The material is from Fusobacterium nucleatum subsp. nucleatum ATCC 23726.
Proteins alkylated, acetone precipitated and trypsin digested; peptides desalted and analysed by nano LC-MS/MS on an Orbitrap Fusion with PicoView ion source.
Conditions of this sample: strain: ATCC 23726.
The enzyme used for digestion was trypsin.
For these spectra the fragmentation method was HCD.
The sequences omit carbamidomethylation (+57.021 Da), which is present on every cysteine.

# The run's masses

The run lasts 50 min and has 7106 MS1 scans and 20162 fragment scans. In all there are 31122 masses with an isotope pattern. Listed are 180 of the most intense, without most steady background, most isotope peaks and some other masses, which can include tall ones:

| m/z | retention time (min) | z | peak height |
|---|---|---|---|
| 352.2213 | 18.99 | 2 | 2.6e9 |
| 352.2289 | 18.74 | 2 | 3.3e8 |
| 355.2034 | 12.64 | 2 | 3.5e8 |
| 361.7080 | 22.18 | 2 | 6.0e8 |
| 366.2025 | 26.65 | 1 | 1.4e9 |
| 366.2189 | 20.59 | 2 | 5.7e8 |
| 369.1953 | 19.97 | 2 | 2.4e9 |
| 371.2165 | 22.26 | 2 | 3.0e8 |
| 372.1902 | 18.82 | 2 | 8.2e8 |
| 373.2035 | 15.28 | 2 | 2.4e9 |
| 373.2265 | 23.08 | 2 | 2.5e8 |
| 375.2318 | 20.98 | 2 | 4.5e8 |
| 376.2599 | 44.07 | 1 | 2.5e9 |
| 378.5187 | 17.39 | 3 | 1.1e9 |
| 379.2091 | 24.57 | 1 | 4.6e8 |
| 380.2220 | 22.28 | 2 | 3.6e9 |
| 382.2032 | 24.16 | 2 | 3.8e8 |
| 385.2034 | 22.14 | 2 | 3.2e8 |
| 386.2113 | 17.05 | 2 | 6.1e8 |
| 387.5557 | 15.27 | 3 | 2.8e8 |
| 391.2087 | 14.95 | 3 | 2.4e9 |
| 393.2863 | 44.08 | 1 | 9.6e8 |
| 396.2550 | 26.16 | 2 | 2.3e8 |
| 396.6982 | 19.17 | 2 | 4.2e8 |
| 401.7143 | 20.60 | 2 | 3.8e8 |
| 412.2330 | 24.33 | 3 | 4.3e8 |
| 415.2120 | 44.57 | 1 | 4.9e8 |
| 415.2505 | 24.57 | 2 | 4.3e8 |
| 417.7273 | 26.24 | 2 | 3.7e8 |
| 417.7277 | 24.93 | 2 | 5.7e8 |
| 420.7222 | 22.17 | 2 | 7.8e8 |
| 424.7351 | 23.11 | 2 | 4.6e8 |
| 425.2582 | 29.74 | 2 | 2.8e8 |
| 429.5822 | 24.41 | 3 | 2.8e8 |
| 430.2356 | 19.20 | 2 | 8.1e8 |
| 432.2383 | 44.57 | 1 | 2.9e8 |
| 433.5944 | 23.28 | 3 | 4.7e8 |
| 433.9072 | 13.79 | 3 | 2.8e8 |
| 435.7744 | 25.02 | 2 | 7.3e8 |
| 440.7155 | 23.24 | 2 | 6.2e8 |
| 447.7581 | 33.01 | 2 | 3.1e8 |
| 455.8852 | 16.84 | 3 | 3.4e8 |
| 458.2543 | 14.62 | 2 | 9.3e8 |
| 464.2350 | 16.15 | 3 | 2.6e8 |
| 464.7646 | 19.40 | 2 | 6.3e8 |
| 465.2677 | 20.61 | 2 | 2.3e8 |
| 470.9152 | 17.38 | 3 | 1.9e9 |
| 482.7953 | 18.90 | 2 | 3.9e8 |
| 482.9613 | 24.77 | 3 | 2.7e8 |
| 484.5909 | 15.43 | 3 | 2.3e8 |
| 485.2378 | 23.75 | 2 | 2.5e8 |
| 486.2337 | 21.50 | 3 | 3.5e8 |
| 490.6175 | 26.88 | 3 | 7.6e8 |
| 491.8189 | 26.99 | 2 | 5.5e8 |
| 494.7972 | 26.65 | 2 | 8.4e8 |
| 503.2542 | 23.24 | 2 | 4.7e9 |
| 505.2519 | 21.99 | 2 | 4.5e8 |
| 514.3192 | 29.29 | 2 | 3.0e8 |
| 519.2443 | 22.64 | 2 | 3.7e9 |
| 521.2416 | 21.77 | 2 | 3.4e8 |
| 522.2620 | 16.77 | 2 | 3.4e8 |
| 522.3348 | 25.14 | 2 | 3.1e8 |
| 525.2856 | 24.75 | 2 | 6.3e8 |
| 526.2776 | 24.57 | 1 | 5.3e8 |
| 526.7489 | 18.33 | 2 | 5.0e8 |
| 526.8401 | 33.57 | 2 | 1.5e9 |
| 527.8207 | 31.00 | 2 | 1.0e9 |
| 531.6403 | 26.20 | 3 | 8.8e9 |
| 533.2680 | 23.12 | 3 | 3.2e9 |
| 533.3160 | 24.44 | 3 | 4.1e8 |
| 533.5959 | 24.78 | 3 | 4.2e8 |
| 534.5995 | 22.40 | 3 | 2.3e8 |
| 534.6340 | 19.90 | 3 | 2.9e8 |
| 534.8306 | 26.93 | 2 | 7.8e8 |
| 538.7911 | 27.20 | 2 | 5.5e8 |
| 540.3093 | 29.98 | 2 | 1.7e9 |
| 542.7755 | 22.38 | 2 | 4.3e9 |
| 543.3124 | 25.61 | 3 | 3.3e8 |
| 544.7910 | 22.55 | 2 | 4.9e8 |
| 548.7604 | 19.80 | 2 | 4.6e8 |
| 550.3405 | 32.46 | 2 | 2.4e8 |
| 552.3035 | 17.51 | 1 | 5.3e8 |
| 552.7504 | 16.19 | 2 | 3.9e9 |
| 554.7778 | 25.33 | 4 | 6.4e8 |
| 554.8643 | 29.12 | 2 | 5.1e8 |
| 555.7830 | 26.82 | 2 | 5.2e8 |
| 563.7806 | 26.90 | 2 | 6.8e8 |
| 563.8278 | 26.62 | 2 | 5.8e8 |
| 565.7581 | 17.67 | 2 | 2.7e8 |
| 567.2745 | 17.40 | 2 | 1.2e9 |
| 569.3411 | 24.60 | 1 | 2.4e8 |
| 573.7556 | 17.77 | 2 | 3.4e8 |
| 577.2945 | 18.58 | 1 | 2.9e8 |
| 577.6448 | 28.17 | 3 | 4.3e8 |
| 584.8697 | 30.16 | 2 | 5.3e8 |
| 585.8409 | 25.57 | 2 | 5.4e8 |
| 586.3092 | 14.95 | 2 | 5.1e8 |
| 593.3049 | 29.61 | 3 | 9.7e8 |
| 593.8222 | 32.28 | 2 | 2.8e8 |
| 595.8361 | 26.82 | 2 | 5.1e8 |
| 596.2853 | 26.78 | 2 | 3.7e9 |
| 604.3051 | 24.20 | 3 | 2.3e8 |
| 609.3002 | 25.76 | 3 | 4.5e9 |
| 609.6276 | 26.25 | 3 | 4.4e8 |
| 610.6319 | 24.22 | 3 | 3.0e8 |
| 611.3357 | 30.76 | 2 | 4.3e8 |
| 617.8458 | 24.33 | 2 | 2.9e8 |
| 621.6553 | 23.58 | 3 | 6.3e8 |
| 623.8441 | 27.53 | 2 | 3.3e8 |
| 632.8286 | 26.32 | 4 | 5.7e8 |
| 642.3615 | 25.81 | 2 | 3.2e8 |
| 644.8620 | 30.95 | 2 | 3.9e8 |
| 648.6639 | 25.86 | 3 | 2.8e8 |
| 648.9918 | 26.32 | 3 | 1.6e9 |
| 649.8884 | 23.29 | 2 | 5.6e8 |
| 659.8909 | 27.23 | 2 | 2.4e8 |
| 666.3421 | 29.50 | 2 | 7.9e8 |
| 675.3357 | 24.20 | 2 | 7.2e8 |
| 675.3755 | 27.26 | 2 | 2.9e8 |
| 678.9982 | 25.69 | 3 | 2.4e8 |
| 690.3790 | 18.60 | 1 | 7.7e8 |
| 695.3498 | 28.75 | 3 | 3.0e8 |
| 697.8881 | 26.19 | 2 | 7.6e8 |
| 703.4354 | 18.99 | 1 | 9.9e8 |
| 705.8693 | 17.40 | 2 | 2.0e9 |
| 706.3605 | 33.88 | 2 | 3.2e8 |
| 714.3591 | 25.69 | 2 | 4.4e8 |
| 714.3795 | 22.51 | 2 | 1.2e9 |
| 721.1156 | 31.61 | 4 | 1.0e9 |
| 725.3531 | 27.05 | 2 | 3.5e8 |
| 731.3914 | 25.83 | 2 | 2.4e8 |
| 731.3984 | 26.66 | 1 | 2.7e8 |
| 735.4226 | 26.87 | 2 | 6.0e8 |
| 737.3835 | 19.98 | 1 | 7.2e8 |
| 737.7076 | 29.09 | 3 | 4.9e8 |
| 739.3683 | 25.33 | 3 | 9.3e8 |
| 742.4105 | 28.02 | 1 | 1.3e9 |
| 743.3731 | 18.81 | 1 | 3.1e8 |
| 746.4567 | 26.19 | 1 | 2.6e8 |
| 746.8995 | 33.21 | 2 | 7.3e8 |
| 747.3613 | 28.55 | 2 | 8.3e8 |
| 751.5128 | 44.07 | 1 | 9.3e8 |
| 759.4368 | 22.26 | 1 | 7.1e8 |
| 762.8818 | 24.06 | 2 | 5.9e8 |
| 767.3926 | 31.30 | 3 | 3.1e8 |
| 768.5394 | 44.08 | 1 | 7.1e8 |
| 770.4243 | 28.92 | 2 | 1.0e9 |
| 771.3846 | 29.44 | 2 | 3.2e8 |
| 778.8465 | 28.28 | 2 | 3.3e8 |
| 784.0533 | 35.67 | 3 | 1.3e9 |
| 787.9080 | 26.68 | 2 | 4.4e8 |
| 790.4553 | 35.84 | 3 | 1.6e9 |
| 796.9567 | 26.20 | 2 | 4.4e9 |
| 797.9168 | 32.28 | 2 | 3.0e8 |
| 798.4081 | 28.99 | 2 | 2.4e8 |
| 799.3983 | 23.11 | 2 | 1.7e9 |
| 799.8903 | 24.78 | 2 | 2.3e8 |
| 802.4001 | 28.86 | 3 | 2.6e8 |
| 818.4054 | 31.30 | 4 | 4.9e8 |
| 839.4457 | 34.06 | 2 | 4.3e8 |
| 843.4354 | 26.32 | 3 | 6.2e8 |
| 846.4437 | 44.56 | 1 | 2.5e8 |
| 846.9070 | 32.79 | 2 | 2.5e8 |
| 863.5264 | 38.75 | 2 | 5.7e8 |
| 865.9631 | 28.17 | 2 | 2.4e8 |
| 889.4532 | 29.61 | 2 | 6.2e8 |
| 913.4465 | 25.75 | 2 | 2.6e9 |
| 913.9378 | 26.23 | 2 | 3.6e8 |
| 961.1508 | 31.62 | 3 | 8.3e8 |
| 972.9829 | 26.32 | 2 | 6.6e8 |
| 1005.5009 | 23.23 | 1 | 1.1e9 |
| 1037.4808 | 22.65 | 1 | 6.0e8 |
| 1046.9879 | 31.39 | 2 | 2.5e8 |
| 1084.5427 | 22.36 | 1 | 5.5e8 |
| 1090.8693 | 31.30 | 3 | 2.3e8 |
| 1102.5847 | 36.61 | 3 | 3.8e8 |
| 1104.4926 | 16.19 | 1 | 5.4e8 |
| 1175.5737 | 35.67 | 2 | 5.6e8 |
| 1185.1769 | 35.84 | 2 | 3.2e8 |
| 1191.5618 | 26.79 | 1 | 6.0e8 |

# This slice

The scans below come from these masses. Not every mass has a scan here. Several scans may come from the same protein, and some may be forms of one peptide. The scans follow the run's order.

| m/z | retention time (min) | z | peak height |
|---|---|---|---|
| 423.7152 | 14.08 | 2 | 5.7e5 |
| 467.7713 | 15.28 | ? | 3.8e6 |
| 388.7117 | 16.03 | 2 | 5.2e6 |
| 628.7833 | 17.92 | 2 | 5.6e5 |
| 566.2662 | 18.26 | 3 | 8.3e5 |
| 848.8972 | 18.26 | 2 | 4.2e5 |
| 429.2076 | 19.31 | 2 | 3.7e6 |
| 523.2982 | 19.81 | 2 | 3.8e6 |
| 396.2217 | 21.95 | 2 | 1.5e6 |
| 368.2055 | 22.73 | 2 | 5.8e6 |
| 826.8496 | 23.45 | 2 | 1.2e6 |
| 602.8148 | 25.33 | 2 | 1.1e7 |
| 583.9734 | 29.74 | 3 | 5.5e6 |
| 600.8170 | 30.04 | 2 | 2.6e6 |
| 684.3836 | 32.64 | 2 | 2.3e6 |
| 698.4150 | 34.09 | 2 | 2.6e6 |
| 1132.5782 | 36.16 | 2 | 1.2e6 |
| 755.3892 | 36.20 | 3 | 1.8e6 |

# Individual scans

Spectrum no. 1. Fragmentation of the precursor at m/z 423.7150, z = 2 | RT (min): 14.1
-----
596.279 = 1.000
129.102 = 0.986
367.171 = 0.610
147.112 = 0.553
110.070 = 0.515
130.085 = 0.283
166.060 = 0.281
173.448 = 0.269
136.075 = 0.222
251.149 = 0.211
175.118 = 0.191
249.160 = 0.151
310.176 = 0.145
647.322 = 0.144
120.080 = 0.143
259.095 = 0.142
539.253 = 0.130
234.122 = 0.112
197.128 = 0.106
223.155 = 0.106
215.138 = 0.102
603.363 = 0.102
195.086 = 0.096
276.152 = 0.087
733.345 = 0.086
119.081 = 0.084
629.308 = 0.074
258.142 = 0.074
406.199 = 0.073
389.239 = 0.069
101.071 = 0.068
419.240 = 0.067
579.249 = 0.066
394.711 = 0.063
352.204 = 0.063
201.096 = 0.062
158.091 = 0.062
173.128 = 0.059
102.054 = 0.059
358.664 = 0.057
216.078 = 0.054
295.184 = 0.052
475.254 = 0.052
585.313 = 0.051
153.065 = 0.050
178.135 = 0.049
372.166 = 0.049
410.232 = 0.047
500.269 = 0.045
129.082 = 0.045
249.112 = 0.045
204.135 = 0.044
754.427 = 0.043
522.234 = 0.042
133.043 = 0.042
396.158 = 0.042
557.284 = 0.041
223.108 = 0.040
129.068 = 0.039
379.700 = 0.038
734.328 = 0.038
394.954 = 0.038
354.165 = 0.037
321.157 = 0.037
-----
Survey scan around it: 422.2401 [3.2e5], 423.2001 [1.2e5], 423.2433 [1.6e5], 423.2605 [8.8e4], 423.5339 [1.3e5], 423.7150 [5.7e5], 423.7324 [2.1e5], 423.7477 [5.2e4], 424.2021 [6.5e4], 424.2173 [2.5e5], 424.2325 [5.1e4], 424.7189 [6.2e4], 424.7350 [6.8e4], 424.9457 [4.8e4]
Peptide: IHGNSYR
Conf.: tentative
Alternative assignments: none in contention
Annotated peaks: y5 = 596.279, y6 2+ = 367.171, Imm-H = 110.070, Imm-Y = 136.075, b2 = 251.149, y1 = 175.118, y4 = 539.253, a2 = 223.155, y6 = 733.345, y5-NH3 = 579.249, y1-NH3 = 158.091, y6-NH3 2+ = 358.664, y4-NH3 = 522.234, int HGNS = 396.158, y2-NH3 = 321.157

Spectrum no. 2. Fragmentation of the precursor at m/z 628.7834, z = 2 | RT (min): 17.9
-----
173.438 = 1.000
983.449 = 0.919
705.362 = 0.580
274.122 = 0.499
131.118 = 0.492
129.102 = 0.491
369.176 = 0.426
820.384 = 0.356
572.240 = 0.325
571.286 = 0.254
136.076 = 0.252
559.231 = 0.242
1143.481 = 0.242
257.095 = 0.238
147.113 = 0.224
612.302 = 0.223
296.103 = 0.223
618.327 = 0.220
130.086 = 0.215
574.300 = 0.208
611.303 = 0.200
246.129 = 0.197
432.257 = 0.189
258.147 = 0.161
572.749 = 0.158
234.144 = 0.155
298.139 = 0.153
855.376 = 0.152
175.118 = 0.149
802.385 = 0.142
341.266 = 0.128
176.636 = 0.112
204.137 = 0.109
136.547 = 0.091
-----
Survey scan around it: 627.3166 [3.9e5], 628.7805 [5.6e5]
Peptide: LCYDSADREK
Conf.: firm
Alternative assignments: none in contention
Annotated peaks: y8 = 983.449, y6 = 705.362, b2 = 274.122, y1-H2O = 129.102, y7 = 820.384, y9 2+ = 572.240, Imm-Y = 136.076, y9 = 1143.481, y1 = 147.113, y5 = 618.327, y1-NH3 = 130.086, a2 = 246.129, y3 = 432.257, y2-H2O = 258.147, y7-H2O = 802.385

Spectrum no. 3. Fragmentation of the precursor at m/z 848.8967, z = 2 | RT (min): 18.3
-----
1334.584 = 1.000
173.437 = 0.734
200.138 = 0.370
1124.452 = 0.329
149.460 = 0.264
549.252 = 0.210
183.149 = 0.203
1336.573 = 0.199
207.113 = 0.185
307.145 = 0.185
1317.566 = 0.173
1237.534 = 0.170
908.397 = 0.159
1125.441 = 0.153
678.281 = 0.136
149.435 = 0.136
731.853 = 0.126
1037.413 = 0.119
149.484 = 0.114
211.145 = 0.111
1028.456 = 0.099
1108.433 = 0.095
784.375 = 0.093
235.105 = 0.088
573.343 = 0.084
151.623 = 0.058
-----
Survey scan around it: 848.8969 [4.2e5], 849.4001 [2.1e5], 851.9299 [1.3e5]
Peptide: YAKPLSETEENQCK
Conf.: firm
Alternative assignments: none in contention
Annotated peaks: y11 = 1334.584, int AK = 200.138, y9 = 1124.452, y4 = 549.252, int PL-CO = 183.149, a2 = 207.113, y2 = 307.145, y11-NH3 = 1317.566, y10 = 1237.534, y5 = 678.281, y12 2+ = 731.853, y8 = 1037.413, int PL = 211.145, b2 = 235.105, b5 = 573.343

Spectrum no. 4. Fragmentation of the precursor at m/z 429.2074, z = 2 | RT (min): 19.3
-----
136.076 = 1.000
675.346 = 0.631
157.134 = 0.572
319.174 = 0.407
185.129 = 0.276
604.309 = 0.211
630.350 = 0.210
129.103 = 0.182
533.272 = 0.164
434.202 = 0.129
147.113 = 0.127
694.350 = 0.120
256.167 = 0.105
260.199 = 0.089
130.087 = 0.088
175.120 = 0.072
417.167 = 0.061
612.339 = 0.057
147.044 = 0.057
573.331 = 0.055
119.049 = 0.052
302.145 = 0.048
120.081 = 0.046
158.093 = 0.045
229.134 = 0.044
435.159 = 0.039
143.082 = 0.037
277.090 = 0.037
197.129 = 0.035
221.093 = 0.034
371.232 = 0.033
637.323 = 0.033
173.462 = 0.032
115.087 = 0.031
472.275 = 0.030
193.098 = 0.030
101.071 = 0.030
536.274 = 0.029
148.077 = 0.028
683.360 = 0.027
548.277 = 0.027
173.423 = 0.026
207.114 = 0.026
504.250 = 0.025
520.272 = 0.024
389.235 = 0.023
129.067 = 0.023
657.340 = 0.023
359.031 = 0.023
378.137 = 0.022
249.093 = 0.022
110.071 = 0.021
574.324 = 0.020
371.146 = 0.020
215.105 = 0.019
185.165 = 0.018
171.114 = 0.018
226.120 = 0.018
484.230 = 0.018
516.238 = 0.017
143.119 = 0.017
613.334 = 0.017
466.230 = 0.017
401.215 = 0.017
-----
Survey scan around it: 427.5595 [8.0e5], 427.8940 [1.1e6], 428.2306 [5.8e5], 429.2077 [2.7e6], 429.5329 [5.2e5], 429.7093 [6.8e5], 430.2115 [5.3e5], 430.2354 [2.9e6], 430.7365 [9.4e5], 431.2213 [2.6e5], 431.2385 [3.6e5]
Peptide: YGTM[+15.9949]ELK
Conf.: firm
Alternative assignments: none in contention
Annotated peaks: Imm-Y = 136.076, y6-CH4SO = 630.350, y1-H2O = 129.103, y1 = 147.113, y6 = 694.350, y2 = 260.199, y1-NH3 = 130.087, int GTM[+15.9949]E = 435.159, b2 = 221.093, y3-H2O = 371.232, y5 = 637.323, y4-CH4SO = 472.275, a2 = 193.098, y4 = 536.274, y3 = 389.235

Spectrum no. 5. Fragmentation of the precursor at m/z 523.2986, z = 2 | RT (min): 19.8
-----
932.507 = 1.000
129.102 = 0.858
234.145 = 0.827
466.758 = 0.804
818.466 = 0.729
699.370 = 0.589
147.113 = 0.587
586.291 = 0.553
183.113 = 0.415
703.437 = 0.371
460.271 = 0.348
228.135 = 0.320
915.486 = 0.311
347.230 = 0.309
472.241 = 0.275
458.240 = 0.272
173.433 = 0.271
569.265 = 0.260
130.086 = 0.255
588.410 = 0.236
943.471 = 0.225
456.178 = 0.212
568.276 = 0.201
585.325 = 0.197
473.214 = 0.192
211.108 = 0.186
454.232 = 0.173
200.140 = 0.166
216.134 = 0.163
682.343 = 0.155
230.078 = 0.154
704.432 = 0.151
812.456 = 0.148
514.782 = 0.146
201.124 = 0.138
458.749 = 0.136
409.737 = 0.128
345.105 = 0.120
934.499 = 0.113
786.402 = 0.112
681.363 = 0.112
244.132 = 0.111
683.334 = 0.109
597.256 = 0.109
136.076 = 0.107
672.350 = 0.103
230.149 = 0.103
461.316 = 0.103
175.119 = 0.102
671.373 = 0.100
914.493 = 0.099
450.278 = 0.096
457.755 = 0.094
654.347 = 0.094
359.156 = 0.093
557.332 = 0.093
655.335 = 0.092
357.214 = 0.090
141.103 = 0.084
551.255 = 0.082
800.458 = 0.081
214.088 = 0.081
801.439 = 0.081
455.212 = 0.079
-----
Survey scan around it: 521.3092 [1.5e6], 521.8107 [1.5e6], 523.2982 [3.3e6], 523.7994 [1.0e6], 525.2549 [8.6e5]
Peptide: INDDKLISK
Conf.: firm
Alternative assignments: none in contention
Annotated peaks: y8 = 932.507, y1-H2O = 129.102, y2 = 234.145, y8 2+ = 466.758, y7 = 818.466, b6 = 699.370, y1 = 147.113, b5 = 586.291, int IS-H2O = 183.113, y6 = 703.437, b2 = 228.135, y8-NH3 = 915.486, y3 = 347.230, int DDKL = 472.241, y8-NH3 2+ = 458.240, b5-NH3 = 569.265, y1-NH3 = 130.086, y5 = 588.410, b5-H2O = 568.276, b2-NH3 = 211.108, a2 = 200.140, y2-H2O = 216.134, b6-NH3 = 682.343, int ND = 230.078, b7 = 812.456, precursor-NH3 2+ = 514.782, int IS = 201.124, y7 2+ = 409.737, int NDD = 345.105, b6-H2O = 681.363, int DK = 244.132, a6 = 671.373, y8-H2O = 914.493, y8-H2O 2+ = 457.755, int DDK = 359.156, int DKL = 357.214, y7-H2O = 800.458, y7-NH3 = 801.439

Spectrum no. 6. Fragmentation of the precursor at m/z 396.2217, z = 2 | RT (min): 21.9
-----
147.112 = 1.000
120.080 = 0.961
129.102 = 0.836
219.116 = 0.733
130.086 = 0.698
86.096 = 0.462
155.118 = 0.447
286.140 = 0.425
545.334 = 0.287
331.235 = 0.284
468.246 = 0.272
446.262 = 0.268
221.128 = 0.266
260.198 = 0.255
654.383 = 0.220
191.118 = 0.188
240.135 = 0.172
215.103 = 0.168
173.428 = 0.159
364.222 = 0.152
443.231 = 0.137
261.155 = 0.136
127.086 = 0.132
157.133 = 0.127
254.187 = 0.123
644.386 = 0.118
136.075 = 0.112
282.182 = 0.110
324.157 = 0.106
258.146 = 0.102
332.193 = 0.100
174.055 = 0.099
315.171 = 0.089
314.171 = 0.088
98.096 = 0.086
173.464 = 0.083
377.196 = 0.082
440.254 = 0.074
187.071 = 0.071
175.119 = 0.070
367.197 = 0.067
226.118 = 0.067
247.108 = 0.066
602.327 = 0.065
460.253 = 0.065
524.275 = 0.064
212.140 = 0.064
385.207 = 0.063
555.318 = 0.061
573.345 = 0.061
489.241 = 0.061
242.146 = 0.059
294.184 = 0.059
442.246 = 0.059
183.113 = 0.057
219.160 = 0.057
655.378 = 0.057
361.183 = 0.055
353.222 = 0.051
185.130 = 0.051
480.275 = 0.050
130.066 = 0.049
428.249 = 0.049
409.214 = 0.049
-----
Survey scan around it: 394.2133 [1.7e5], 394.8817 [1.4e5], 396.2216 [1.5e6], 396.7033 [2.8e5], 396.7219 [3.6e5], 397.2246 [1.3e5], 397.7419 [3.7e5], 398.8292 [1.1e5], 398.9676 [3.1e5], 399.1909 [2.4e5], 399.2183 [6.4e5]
Peptide: M[+15.9949]VVDALK
Conf.: firm
Alternative assignments: none in contention
Annotated peaks: y1 = 147.112, y1-H2O = 129.102, a2 = 219.116, y1-NH3 = 130.086, Imm-L/I = 86.096, int VDA = 286.140, y5 = 545.334, y3 = 331.235, b5-CH4SO = 468.246, y4 = 446.262, y2 = 260.198, precursor-CH4SO 2+ = 364.222, y6 = 644.386, b3-CH4SO = 282.182, int VVD = 314.171, b2 = 247.108, int VVDA = 385.207, b2-CH4SO = 183.113, y4-H2O = 428.249

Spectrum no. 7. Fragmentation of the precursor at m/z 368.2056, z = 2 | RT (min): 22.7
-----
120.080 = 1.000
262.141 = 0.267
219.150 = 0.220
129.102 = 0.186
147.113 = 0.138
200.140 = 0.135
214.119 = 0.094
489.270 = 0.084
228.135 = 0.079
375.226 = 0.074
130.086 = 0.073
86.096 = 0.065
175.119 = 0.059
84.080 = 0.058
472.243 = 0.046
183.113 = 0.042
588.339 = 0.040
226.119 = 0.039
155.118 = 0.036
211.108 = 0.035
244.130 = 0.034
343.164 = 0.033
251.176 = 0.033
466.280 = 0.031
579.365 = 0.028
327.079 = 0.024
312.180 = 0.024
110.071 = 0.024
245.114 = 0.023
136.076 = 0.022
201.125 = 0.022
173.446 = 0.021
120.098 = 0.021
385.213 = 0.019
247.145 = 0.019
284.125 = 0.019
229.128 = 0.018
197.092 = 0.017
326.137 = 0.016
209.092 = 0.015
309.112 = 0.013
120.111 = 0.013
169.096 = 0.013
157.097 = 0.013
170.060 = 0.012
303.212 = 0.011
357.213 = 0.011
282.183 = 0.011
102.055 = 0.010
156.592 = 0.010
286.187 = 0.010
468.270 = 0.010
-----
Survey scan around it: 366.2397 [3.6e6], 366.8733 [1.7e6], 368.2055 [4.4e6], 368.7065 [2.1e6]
Peptide: VFGGLDK
Conf.: tentative
Alternative assignments: none in contention
Annotated peaks: Imm-F = 120.080, y2 = 262.141, a2 = 219.150, y1-H2O = 129.102, y1 = 147.113, y5 = 489.270, int GGL = 228.135, y3 = 375.226, y1-NH3 = 130.086, Imm-L/I = 86.096, Imm-K-NH3 = 84.080, y5-NH3 = 472.243, y2-H2O = 244.130, int GGLD = 343.164, y2-NH3 = 245.114, b2 = 247.145, y3-H2O = 357.213

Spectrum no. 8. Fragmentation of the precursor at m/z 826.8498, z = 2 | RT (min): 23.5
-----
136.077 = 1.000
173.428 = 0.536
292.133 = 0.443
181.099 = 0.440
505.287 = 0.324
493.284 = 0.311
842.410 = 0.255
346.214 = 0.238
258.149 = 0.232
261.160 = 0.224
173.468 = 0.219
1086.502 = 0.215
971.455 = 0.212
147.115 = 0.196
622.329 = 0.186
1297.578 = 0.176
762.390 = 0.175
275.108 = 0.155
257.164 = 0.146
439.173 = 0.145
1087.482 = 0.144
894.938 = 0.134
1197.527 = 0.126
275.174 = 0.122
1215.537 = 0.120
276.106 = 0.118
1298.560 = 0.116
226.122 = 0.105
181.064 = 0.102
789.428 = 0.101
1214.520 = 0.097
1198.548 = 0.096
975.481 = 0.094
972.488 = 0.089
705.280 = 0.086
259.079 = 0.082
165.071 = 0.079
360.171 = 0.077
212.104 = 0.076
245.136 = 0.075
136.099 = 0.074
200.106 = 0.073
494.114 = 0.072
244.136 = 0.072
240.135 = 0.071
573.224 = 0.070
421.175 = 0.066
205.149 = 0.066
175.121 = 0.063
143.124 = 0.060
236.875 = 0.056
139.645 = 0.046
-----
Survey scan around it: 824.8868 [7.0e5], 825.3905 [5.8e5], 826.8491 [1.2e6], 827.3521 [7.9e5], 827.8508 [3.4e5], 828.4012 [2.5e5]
Peptide: YQM[+15.9949]QDEGYEFAQK
Conf.: firm
Alternative assignments: none in contention
Annotated peaks: Imm-Y = 136.077, b2 = 292.133, y4 = 493.284, y7 = 842.410, y3 = 346.214, y2-NH3 = 258.149, y9 = 1086.502, y8 = 971.455, y1 = 147.115, y5 = 622.329, y11-CH4SO = 1297.578, b2-NH3 = 275.108, y2-H2O = 257.164, b3 = 439.173, y10-NH3 = 1197.527, y2 = 275.174, int QM[+15.9949] = 276.106, y10 = 1214.520, int AQ = 200.106

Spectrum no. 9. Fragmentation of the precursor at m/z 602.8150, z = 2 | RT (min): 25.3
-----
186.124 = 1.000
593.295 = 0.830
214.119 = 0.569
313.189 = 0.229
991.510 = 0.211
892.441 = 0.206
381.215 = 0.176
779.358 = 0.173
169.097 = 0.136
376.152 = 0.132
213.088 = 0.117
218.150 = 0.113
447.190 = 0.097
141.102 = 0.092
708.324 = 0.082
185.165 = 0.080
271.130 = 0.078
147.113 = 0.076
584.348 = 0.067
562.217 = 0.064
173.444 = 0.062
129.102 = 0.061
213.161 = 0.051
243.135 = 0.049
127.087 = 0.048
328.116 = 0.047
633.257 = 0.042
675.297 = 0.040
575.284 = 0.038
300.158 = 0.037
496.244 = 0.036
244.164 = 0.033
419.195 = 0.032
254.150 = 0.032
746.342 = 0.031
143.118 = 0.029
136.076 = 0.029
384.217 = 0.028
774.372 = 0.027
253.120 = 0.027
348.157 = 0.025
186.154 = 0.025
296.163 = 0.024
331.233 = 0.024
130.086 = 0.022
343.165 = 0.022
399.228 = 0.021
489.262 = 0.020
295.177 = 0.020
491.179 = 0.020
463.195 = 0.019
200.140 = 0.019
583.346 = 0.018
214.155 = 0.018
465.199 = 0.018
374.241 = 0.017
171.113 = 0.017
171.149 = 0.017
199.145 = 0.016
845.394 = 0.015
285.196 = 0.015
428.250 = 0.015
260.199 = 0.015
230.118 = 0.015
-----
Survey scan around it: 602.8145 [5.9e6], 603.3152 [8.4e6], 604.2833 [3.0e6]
Peptide: NVVLADPDYAK
Conf.: firm
Alternative assignments: none in contention
Annotated peaks: a2 = 186.124, y5 = 593.295, b2 = 214.119, b3 = 313.189, y9 = 991.510, y8 = 892.441, y3 = 381.215, y7 = 779.358, int PDY = 376.152, int DP = 213.088, y2 = 218.150, int PDYA = 447.190, y6 = 708.324, int VL-CO = 185.165, y1 = 147.113, y1-H2O = 129.102, int VL = 213.161, int DPD = 328.116, y5-H2O = 575.284, int LAD = 300.158, y4 = 496.244, Imm-Y = 136.076, b3-NH3 = 296.163, y1-NH3 = 130.086, int VLAD = 399.228, b3-H2O = 295.177, int DPDY = 491.179, y2-H2O = 200.140, int VV-CO = 171.149, int VV = 199.145, a3 = 285.196

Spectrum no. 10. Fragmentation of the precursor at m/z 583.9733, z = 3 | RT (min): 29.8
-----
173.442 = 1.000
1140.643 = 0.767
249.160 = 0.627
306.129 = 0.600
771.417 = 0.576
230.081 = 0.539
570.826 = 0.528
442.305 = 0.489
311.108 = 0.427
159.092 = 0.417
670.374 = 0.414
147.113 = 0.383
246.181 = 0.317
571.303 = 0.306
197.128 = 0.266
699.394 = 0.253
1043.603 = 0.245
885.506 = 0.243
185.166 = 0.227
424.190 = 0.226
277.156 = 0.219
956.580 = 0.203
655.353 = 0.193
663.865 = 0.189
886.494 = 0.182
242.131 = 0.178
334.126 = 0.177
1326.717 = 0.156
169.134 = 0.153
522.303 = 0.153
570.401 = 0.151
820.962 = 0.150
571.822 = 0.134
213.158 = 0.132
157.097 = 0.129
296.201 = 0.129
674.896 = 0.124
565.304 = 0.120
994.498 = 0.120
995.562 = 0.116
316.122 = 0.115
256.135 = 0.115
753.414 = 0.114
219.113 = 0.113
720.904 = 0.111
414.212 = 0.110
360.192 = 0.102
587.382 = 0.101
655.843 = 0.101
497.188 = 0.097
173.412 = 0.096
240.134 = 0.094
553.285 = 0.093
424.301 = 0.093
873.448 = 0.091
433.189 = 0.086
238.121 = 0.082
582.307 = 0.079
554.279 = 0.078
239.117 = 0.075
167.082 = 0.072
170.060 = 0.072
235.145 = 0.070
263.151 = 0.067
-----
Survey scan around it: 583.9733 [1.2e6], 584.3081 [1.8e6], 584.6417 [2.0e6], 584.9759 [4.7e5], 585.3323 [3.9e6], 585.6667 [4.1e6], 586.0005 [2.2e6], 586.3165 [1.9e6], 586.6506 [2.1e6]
Peptide: IYM[+15.9949]WPSAWEKPVVK
Conf.: firm
Alternative assignments: none in contention
Annotated peaks: y10 = 1140.643, a2 = 249.160, y10 2+ = 570.826, y4 = 442.305, Imm-W = 159.092, y1 = 147.113, y2 = 246.181, y9 = 1043.603, y7 = 885.506, b3 = 424.190, b2 = 277.156, y11-NH3 2+ = 655.353, y11 2+ = 663.865, y11 = 1326.717, y9 2+ = 522.303, y5 = 570.401, b3-CH4SO = 360.192, int YM[+15.9949]W = 497.188

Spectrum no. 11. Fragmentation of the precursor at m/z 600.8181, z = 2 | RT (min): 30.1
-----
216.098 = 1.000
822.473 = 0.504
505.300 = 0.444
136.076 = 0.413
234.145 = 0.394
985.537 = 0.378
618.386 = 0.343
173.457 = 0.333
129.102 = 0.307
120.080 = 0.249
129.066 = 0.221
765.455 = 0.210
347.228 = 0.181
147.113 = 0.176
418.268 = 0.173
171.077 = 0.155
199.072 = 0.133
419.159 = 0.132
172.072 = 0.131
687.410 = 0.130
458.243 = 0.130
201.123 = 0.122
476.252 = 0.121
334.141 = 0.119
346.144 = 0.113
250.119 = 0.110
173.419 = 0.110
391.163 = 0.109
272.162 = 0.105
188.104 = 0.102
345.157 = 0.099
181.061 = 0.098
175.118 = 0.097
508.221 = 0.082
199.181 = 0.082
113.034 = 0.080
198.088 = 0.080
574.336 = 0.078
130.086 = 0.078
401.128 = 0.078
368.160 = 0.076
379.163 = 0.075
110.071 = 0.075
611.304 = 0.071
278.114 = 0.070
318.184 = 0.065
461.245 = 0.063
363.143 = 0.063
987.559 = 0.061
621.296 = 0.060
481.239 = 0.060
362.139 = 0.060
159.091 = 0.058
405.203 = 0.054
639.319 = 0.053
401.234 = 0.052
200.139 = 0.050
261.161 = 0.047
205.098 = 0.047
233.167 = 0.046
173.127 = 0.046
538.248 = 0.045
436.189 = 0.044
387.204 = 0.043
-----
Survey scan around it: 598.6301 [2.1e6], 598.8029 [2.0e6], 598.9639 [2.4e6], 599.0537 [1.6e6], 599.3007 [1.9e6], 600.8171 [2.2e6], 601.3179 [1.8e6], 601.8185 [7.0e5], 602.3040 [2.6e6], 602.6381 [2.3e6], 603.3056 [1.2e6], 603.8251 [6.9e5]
Peptide: TNYGFISAISK
Conf.: firm
Alternative assignments: none in contention
Annotated peaks: b2 = 216.098, y8 = 822.473, y5 = 505.300, Imm-Y = 136.076, y2 = 234.145, y9 = 985.537, y6 = 618.386, y1-H2O = 129.102, Imm-F = 120.080, y7 = 765.455, y3 = 347.228, y1 = 147.113, y4 = 418.268, b2-NH3 = 199.072, b4-NH3 = 419.159, int IS = 201.123, int NY-CO = 250.119, int ISA = 272.162, a2 = 188.104, b2-H2O = 198.088, y1-NH3 = 130.086, int YGF = 368.160, b3 = 379.163, int NY = 278.114, int GFI = 318.184, b3-NH3 = 362.139, y4-NH3 = 401.234, int FI = 261.161, int GF = 205.098, int FI-CO = 233.167, int IS-CO = 173.127, b4 = 436.189

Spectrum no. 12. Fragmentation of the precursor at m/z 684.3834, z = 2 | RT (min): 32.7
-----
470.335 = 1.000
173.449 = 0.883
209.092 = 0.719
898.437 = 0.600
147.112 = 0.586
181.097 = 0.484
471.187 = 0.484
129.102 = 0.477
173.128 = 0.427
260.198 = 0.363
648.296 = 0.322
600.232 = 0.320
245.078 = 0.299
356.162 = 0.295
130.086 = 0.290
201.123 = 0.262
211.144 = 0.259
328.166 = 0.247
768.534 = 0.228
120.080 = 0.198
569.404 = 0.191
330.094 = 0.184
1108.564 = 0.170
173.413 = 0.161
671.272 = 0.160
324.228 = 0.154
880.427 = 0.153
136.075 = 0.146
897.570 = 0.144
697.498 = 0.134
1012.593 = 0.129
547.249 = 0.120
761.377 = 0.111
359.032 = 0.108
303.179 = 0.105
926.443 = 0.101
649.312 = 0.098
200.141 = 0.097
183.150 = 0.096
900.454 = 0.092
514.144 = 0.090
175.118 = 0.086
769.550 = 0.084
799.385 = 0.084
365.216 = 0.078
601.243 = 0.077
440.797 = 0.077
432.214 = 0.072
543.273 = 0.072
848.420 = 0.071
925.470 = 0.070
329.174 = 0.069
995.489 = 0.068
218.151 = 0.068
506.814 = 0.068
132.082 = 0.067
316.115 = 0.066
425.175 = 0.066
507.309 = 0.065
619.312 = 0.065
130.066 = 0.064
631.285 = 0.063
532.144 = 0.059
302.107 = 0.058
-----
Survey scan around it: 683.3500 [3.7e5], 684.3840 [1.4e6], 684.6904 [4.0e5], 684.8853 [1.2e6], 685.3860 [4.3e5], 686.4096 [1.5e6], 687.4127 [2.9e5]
Peptide: SSYINIGYPIIK
Conf.: good
Alternative assignments: none in contention
Annotated peaks: y4 = 470.335, b8 = 898.437, y1 = 147.112, y1-H2O = 129.102, y2 = 260.198, y1-NH3 = 130.086, b10 = 1108.564, int PII = 324.228, b8-H2O = 880.427, Imm-Y = 136.075, b5-H2O = 547.249, b9 = 995.489, y9-NH3 2+ = 507.309

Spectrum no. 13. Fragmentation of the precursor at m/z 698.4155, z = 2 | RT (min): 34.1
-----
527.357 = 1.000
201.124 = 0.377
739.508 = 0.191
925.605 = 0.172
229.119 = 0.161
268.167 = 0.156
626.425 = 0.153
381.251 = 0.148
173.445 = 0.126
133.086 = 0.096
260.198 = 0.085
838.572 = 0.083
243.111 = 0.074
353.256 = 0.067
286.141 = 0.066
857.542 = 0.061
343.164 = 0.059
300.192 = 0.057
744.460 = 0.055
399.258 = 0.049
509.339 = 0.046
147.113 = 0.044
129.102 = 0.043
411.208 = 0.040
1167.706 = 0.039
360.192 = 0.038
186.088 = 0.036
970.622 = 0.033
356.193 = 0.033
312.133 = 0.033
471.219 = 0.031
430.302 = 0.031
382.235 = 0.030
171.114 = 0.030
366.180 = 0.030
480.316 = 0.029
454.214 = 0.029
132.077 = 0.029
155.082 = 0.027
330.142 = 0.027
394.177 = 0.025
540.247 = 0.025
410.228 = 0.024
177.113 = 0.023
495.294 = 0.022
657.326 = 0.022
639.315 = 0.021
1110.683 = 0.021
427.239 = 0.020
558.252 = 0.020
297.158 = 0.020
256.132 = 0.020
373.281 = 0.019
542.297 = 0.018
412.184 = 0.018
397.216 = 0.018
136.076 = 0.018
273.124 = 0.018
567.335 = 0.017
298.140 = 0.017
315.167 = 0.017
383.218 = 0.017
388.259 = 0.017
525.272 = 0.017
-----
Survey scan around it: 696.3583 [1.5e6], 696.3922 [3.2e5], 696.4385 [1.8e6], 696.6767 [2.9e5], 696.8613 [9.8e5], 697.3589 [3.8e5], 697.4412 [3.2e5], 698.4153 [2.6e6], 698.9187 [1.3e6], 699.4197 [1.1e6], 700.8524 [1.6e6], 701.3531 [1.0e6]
Peptide: DLGGQSVLVPGLLK
Conf.: firm
Alternative assignments: none in contention
Annotated peaks: y5 = 527.357, a2 = 201.124, y7 = 739.508, y9 = 925.605, b2 = 229.119, int PGL = 268.167, y6 = 626.425, int PGLL = 381.251, y2 = 260.198, y8 = 838.572, int GGQ = 243.111, b3 = 286.141, b4 = 343.164, int SVL = 300.192, int SVLV = 399.258, y1 = 147.113, y1-H2O = 129.102, y12 = 1167.706, int GQ = 186.088, int LGGQ = 356.193, b5 = 471.219, y4 = 430.302, int LG = 171.114, int PG = 155.082, int GGQS = 330.142, b6-H2O = 540.247, b7 = 657.326, b7-H2O = 639.315, y11 = 1110.683, b6 = 558.252, y3 = 373.281, a4 = 315.167

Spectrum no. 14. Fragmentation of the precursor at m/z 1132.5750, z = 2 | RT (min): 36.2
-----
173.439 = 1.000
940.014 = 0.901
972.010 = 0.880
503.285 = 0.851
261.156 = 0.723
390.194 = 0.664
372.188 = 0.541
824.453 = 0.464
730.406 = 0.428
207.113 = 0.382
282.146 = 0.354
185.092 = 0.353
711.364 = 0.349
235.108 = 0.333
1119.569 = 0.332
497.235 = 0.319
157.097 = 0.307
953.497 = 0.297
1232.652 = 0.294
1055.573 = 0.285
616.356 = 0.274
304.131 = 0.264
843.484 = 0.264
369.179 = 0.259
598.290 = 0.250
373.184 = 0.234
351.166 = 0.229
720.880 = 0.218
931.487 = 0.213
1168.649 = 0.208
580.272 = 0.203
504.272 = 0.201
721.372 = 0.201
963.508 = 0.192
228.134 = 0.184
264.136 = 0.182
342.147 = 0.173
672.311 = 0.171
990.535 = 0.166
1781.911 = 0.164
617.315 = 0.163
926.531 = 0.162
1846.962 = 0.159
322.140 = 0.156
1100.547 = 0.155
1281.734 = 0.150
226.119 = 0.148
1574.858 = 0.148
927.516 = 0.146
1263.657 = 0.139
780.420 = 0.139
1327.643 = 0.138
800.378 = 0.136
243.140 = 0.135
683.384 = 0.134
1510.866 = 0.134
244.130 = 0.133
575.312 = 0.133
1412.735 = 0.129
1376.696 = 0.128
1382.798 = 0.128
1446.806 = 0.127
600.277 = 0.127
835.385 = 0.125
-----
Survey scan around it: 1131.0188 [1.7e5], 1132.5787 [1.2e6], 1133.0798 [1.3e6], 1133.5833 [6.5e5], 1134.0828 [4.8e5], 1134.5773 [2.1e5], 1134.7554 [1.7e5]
Peptide: SFSPPSSGATLIEM[+15.9949]LNIIENK
Conf.: firm
Alternative assignments: none in contention
Annotated peaks: y18-CH4SO 2+ = 940.014, y18 2+ = 972.010, y4 = 503.285, y2 = 261.156, y3 = 390.194, y3-H2O = 372.188, y6 = 730.406, a2 = 207.113, int SPP = 282.146, int SP = 185.092, b2 = 235.108, y9 = 1119.569, int PPSSGA = 497.235, int SP-CO = 157.097, y10 = 1232.652, y9-CH4SO = 1055.573, y5 = 616.356, b3-H2O = 304.131, y7 = 843.484, int SPPS = 369.179, y10-CH4SO = 1168.649, y18-NH3 2+ = 963.508, int LN = 228.134, int SPP-H2O = 264.136, b7-H2O = 672.311, y8 = 990.535, y8-CH4SO = 926.531, b3 = 322.140, y11-CH4SO = 1281.734, y14 = 1574.858, y2-NH3 = 244.130, y12 = 1446.806

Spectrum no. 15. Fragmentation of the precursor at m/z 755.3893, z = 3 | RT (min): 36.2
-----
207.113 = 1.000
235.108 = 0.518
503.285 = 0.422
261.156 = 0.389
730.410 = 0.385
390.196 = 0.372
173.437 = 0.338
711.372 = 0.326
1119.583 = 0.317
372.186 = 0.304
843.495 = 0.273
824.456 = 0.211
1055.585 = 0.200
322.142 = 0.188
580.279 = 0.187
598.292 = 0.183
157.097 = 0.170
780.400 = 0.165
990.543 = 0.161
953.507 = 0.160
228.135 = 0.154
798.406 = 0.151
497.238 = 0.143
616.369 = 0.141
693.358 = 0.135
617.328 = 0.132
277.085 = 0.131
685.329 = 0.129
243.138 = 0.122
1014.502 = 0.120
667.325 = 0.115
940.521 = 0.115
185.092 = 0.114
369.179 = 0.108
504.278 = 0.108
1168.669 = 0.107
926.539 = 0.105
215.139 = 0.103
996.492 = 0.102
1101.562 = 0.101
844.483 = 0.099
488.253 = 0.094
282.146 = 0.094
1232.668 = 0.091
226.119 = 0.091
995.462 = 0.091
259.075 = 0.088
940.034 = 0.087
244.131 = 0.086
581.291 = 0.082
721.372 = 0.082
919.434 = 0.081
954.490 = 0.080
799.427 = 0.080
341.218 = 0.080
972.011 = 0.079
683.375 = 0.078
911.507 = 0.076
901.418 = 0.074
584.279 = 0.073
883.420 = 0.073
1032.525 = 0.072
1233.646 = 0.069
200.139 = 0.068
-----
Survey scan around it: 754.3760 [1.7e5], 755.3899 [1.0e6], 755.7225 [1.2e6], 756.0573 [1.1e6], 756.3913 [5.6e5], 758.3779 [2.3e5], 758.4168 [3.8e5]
Same neutral mass as scan 14, at another charge and at about the same time. Shared peaks include scan 14's y4, y5, y6, y7, y8, y9, y10 and y18 2+.
Peptide: SFSPPSSGATLIEM[+15.9949]LNIIENK
Conf.: firm
Alternative assignments: none in contention
Annotated peaks: a2 = 207.113, b2 = 235.108, y4 = 503.285, y2 = 261.156, y6 = 730.410, y3 = 390.196, y9 = 1119.583, y3-H2O = 372.186, y7 = 843.495, y9-CH4SO = 1055.585, b3 = 322.142, int SP-CO = 157.097, y8 = 990.543, int LN = 228.135, int PPSSGA = 497.238, y5 = 616.369, int EM[+15.9949] = 277.085, y4-H2O 2+ = 243.138, b11-H2O = 1014.502, int SP = 185.092, int SPPS = 369.179, y10-CH4SO = 1168.669, y8-CH4SO = 926.539, int TL = 215.139, y9-H2O = 1101.562, int M[+15.9949]LNI = 488.253, int SPP = 282.146, y10 = 1232.668, int EM[+15.9949]-H2O = 259.075, y2-NH3 = 244.131, b10 = 919.434, int LNI = 341.218, y18 2+ = 972.011, b10-H2O = 901.418, int LN-CO = 200.139

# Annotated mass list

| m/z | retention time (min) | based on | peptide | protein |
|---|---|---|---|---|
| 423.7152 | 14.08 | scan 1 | IHGNSYR (uncertain) | Uncharacterized protein (D5RFJ9), if the peptide is right |
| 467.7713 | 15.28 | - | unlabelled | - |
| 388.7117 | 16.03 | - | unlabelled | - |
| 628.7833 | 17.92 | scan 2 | LCYDSADREK | Uncharacterized protein (D5RFJ9) |
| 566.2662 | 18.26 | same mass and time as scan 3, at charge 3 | YAKPLSETEENQCK | Uncharacterized protein (D5RFJ9) |
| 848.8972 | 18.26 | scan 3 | YAKPLSETEENQCK | Uncharacterized protein (D5RFJ9) |
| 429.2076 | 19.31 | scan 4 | YGTM[+15.9949]ELK | ggt |
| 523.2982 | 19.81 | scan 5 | INDDKLISK | ggt |
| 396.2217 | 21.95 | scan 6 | M[+15.9949]VVDALK | Uncharacterized protein (D5RFJ9) |
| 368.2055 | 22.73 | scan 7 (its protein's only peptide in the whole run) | VFGGLDK (only a guess) | cap5D, if the peptide is right (rests on one peptide) |
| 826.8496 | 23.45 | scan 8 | YQM[+15.9949]QDEGYEFAQK | Uncharacterized protein (D5RFJ9) |
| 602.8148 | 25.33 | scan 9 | NVVLADPDYAK | ggt |
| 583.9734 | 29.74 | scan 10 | IYM[+15.9949]WPSAWEKPVVK | ggt |
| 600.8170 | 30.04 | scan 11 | TNYGFISAISK | Uncharacterized protein (D5RFJ9) |
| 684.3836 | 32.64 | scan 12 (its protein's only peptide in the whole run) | SSYINIGYPIIK | tmcAL (rests on one peptide) |
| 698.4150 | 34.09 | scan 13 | DLGGQSVLVPGLLK | ggt |
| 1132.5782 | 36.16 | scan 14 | SFSPPSSGATLIEM[+15.9949]LNIIENK | ggt |
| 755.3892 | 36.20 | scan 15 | SFSPPSSGATLIEM[+15.9949]LNIIENK | ggt |

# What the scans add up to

- Scans 2, 3, 6, 8 and 11: 5 peptides of Uncharacterized protein (HMPREF0397_1984, D5RFJ9). These scans cover residues 11-24, 29-35, 108-118, 226-238 and 292-301 of its 318 residues. Scan 1 may belong here too.
- Scans 4, 5, 9, 10, 13, 14 and 15: 6 peptides of Glutathione hydrolase proenzyme (ggt, D5REB7). These scans cover residues 7-20, 114-127, 136-142, 266-286 and 314-333 of its 570 residues.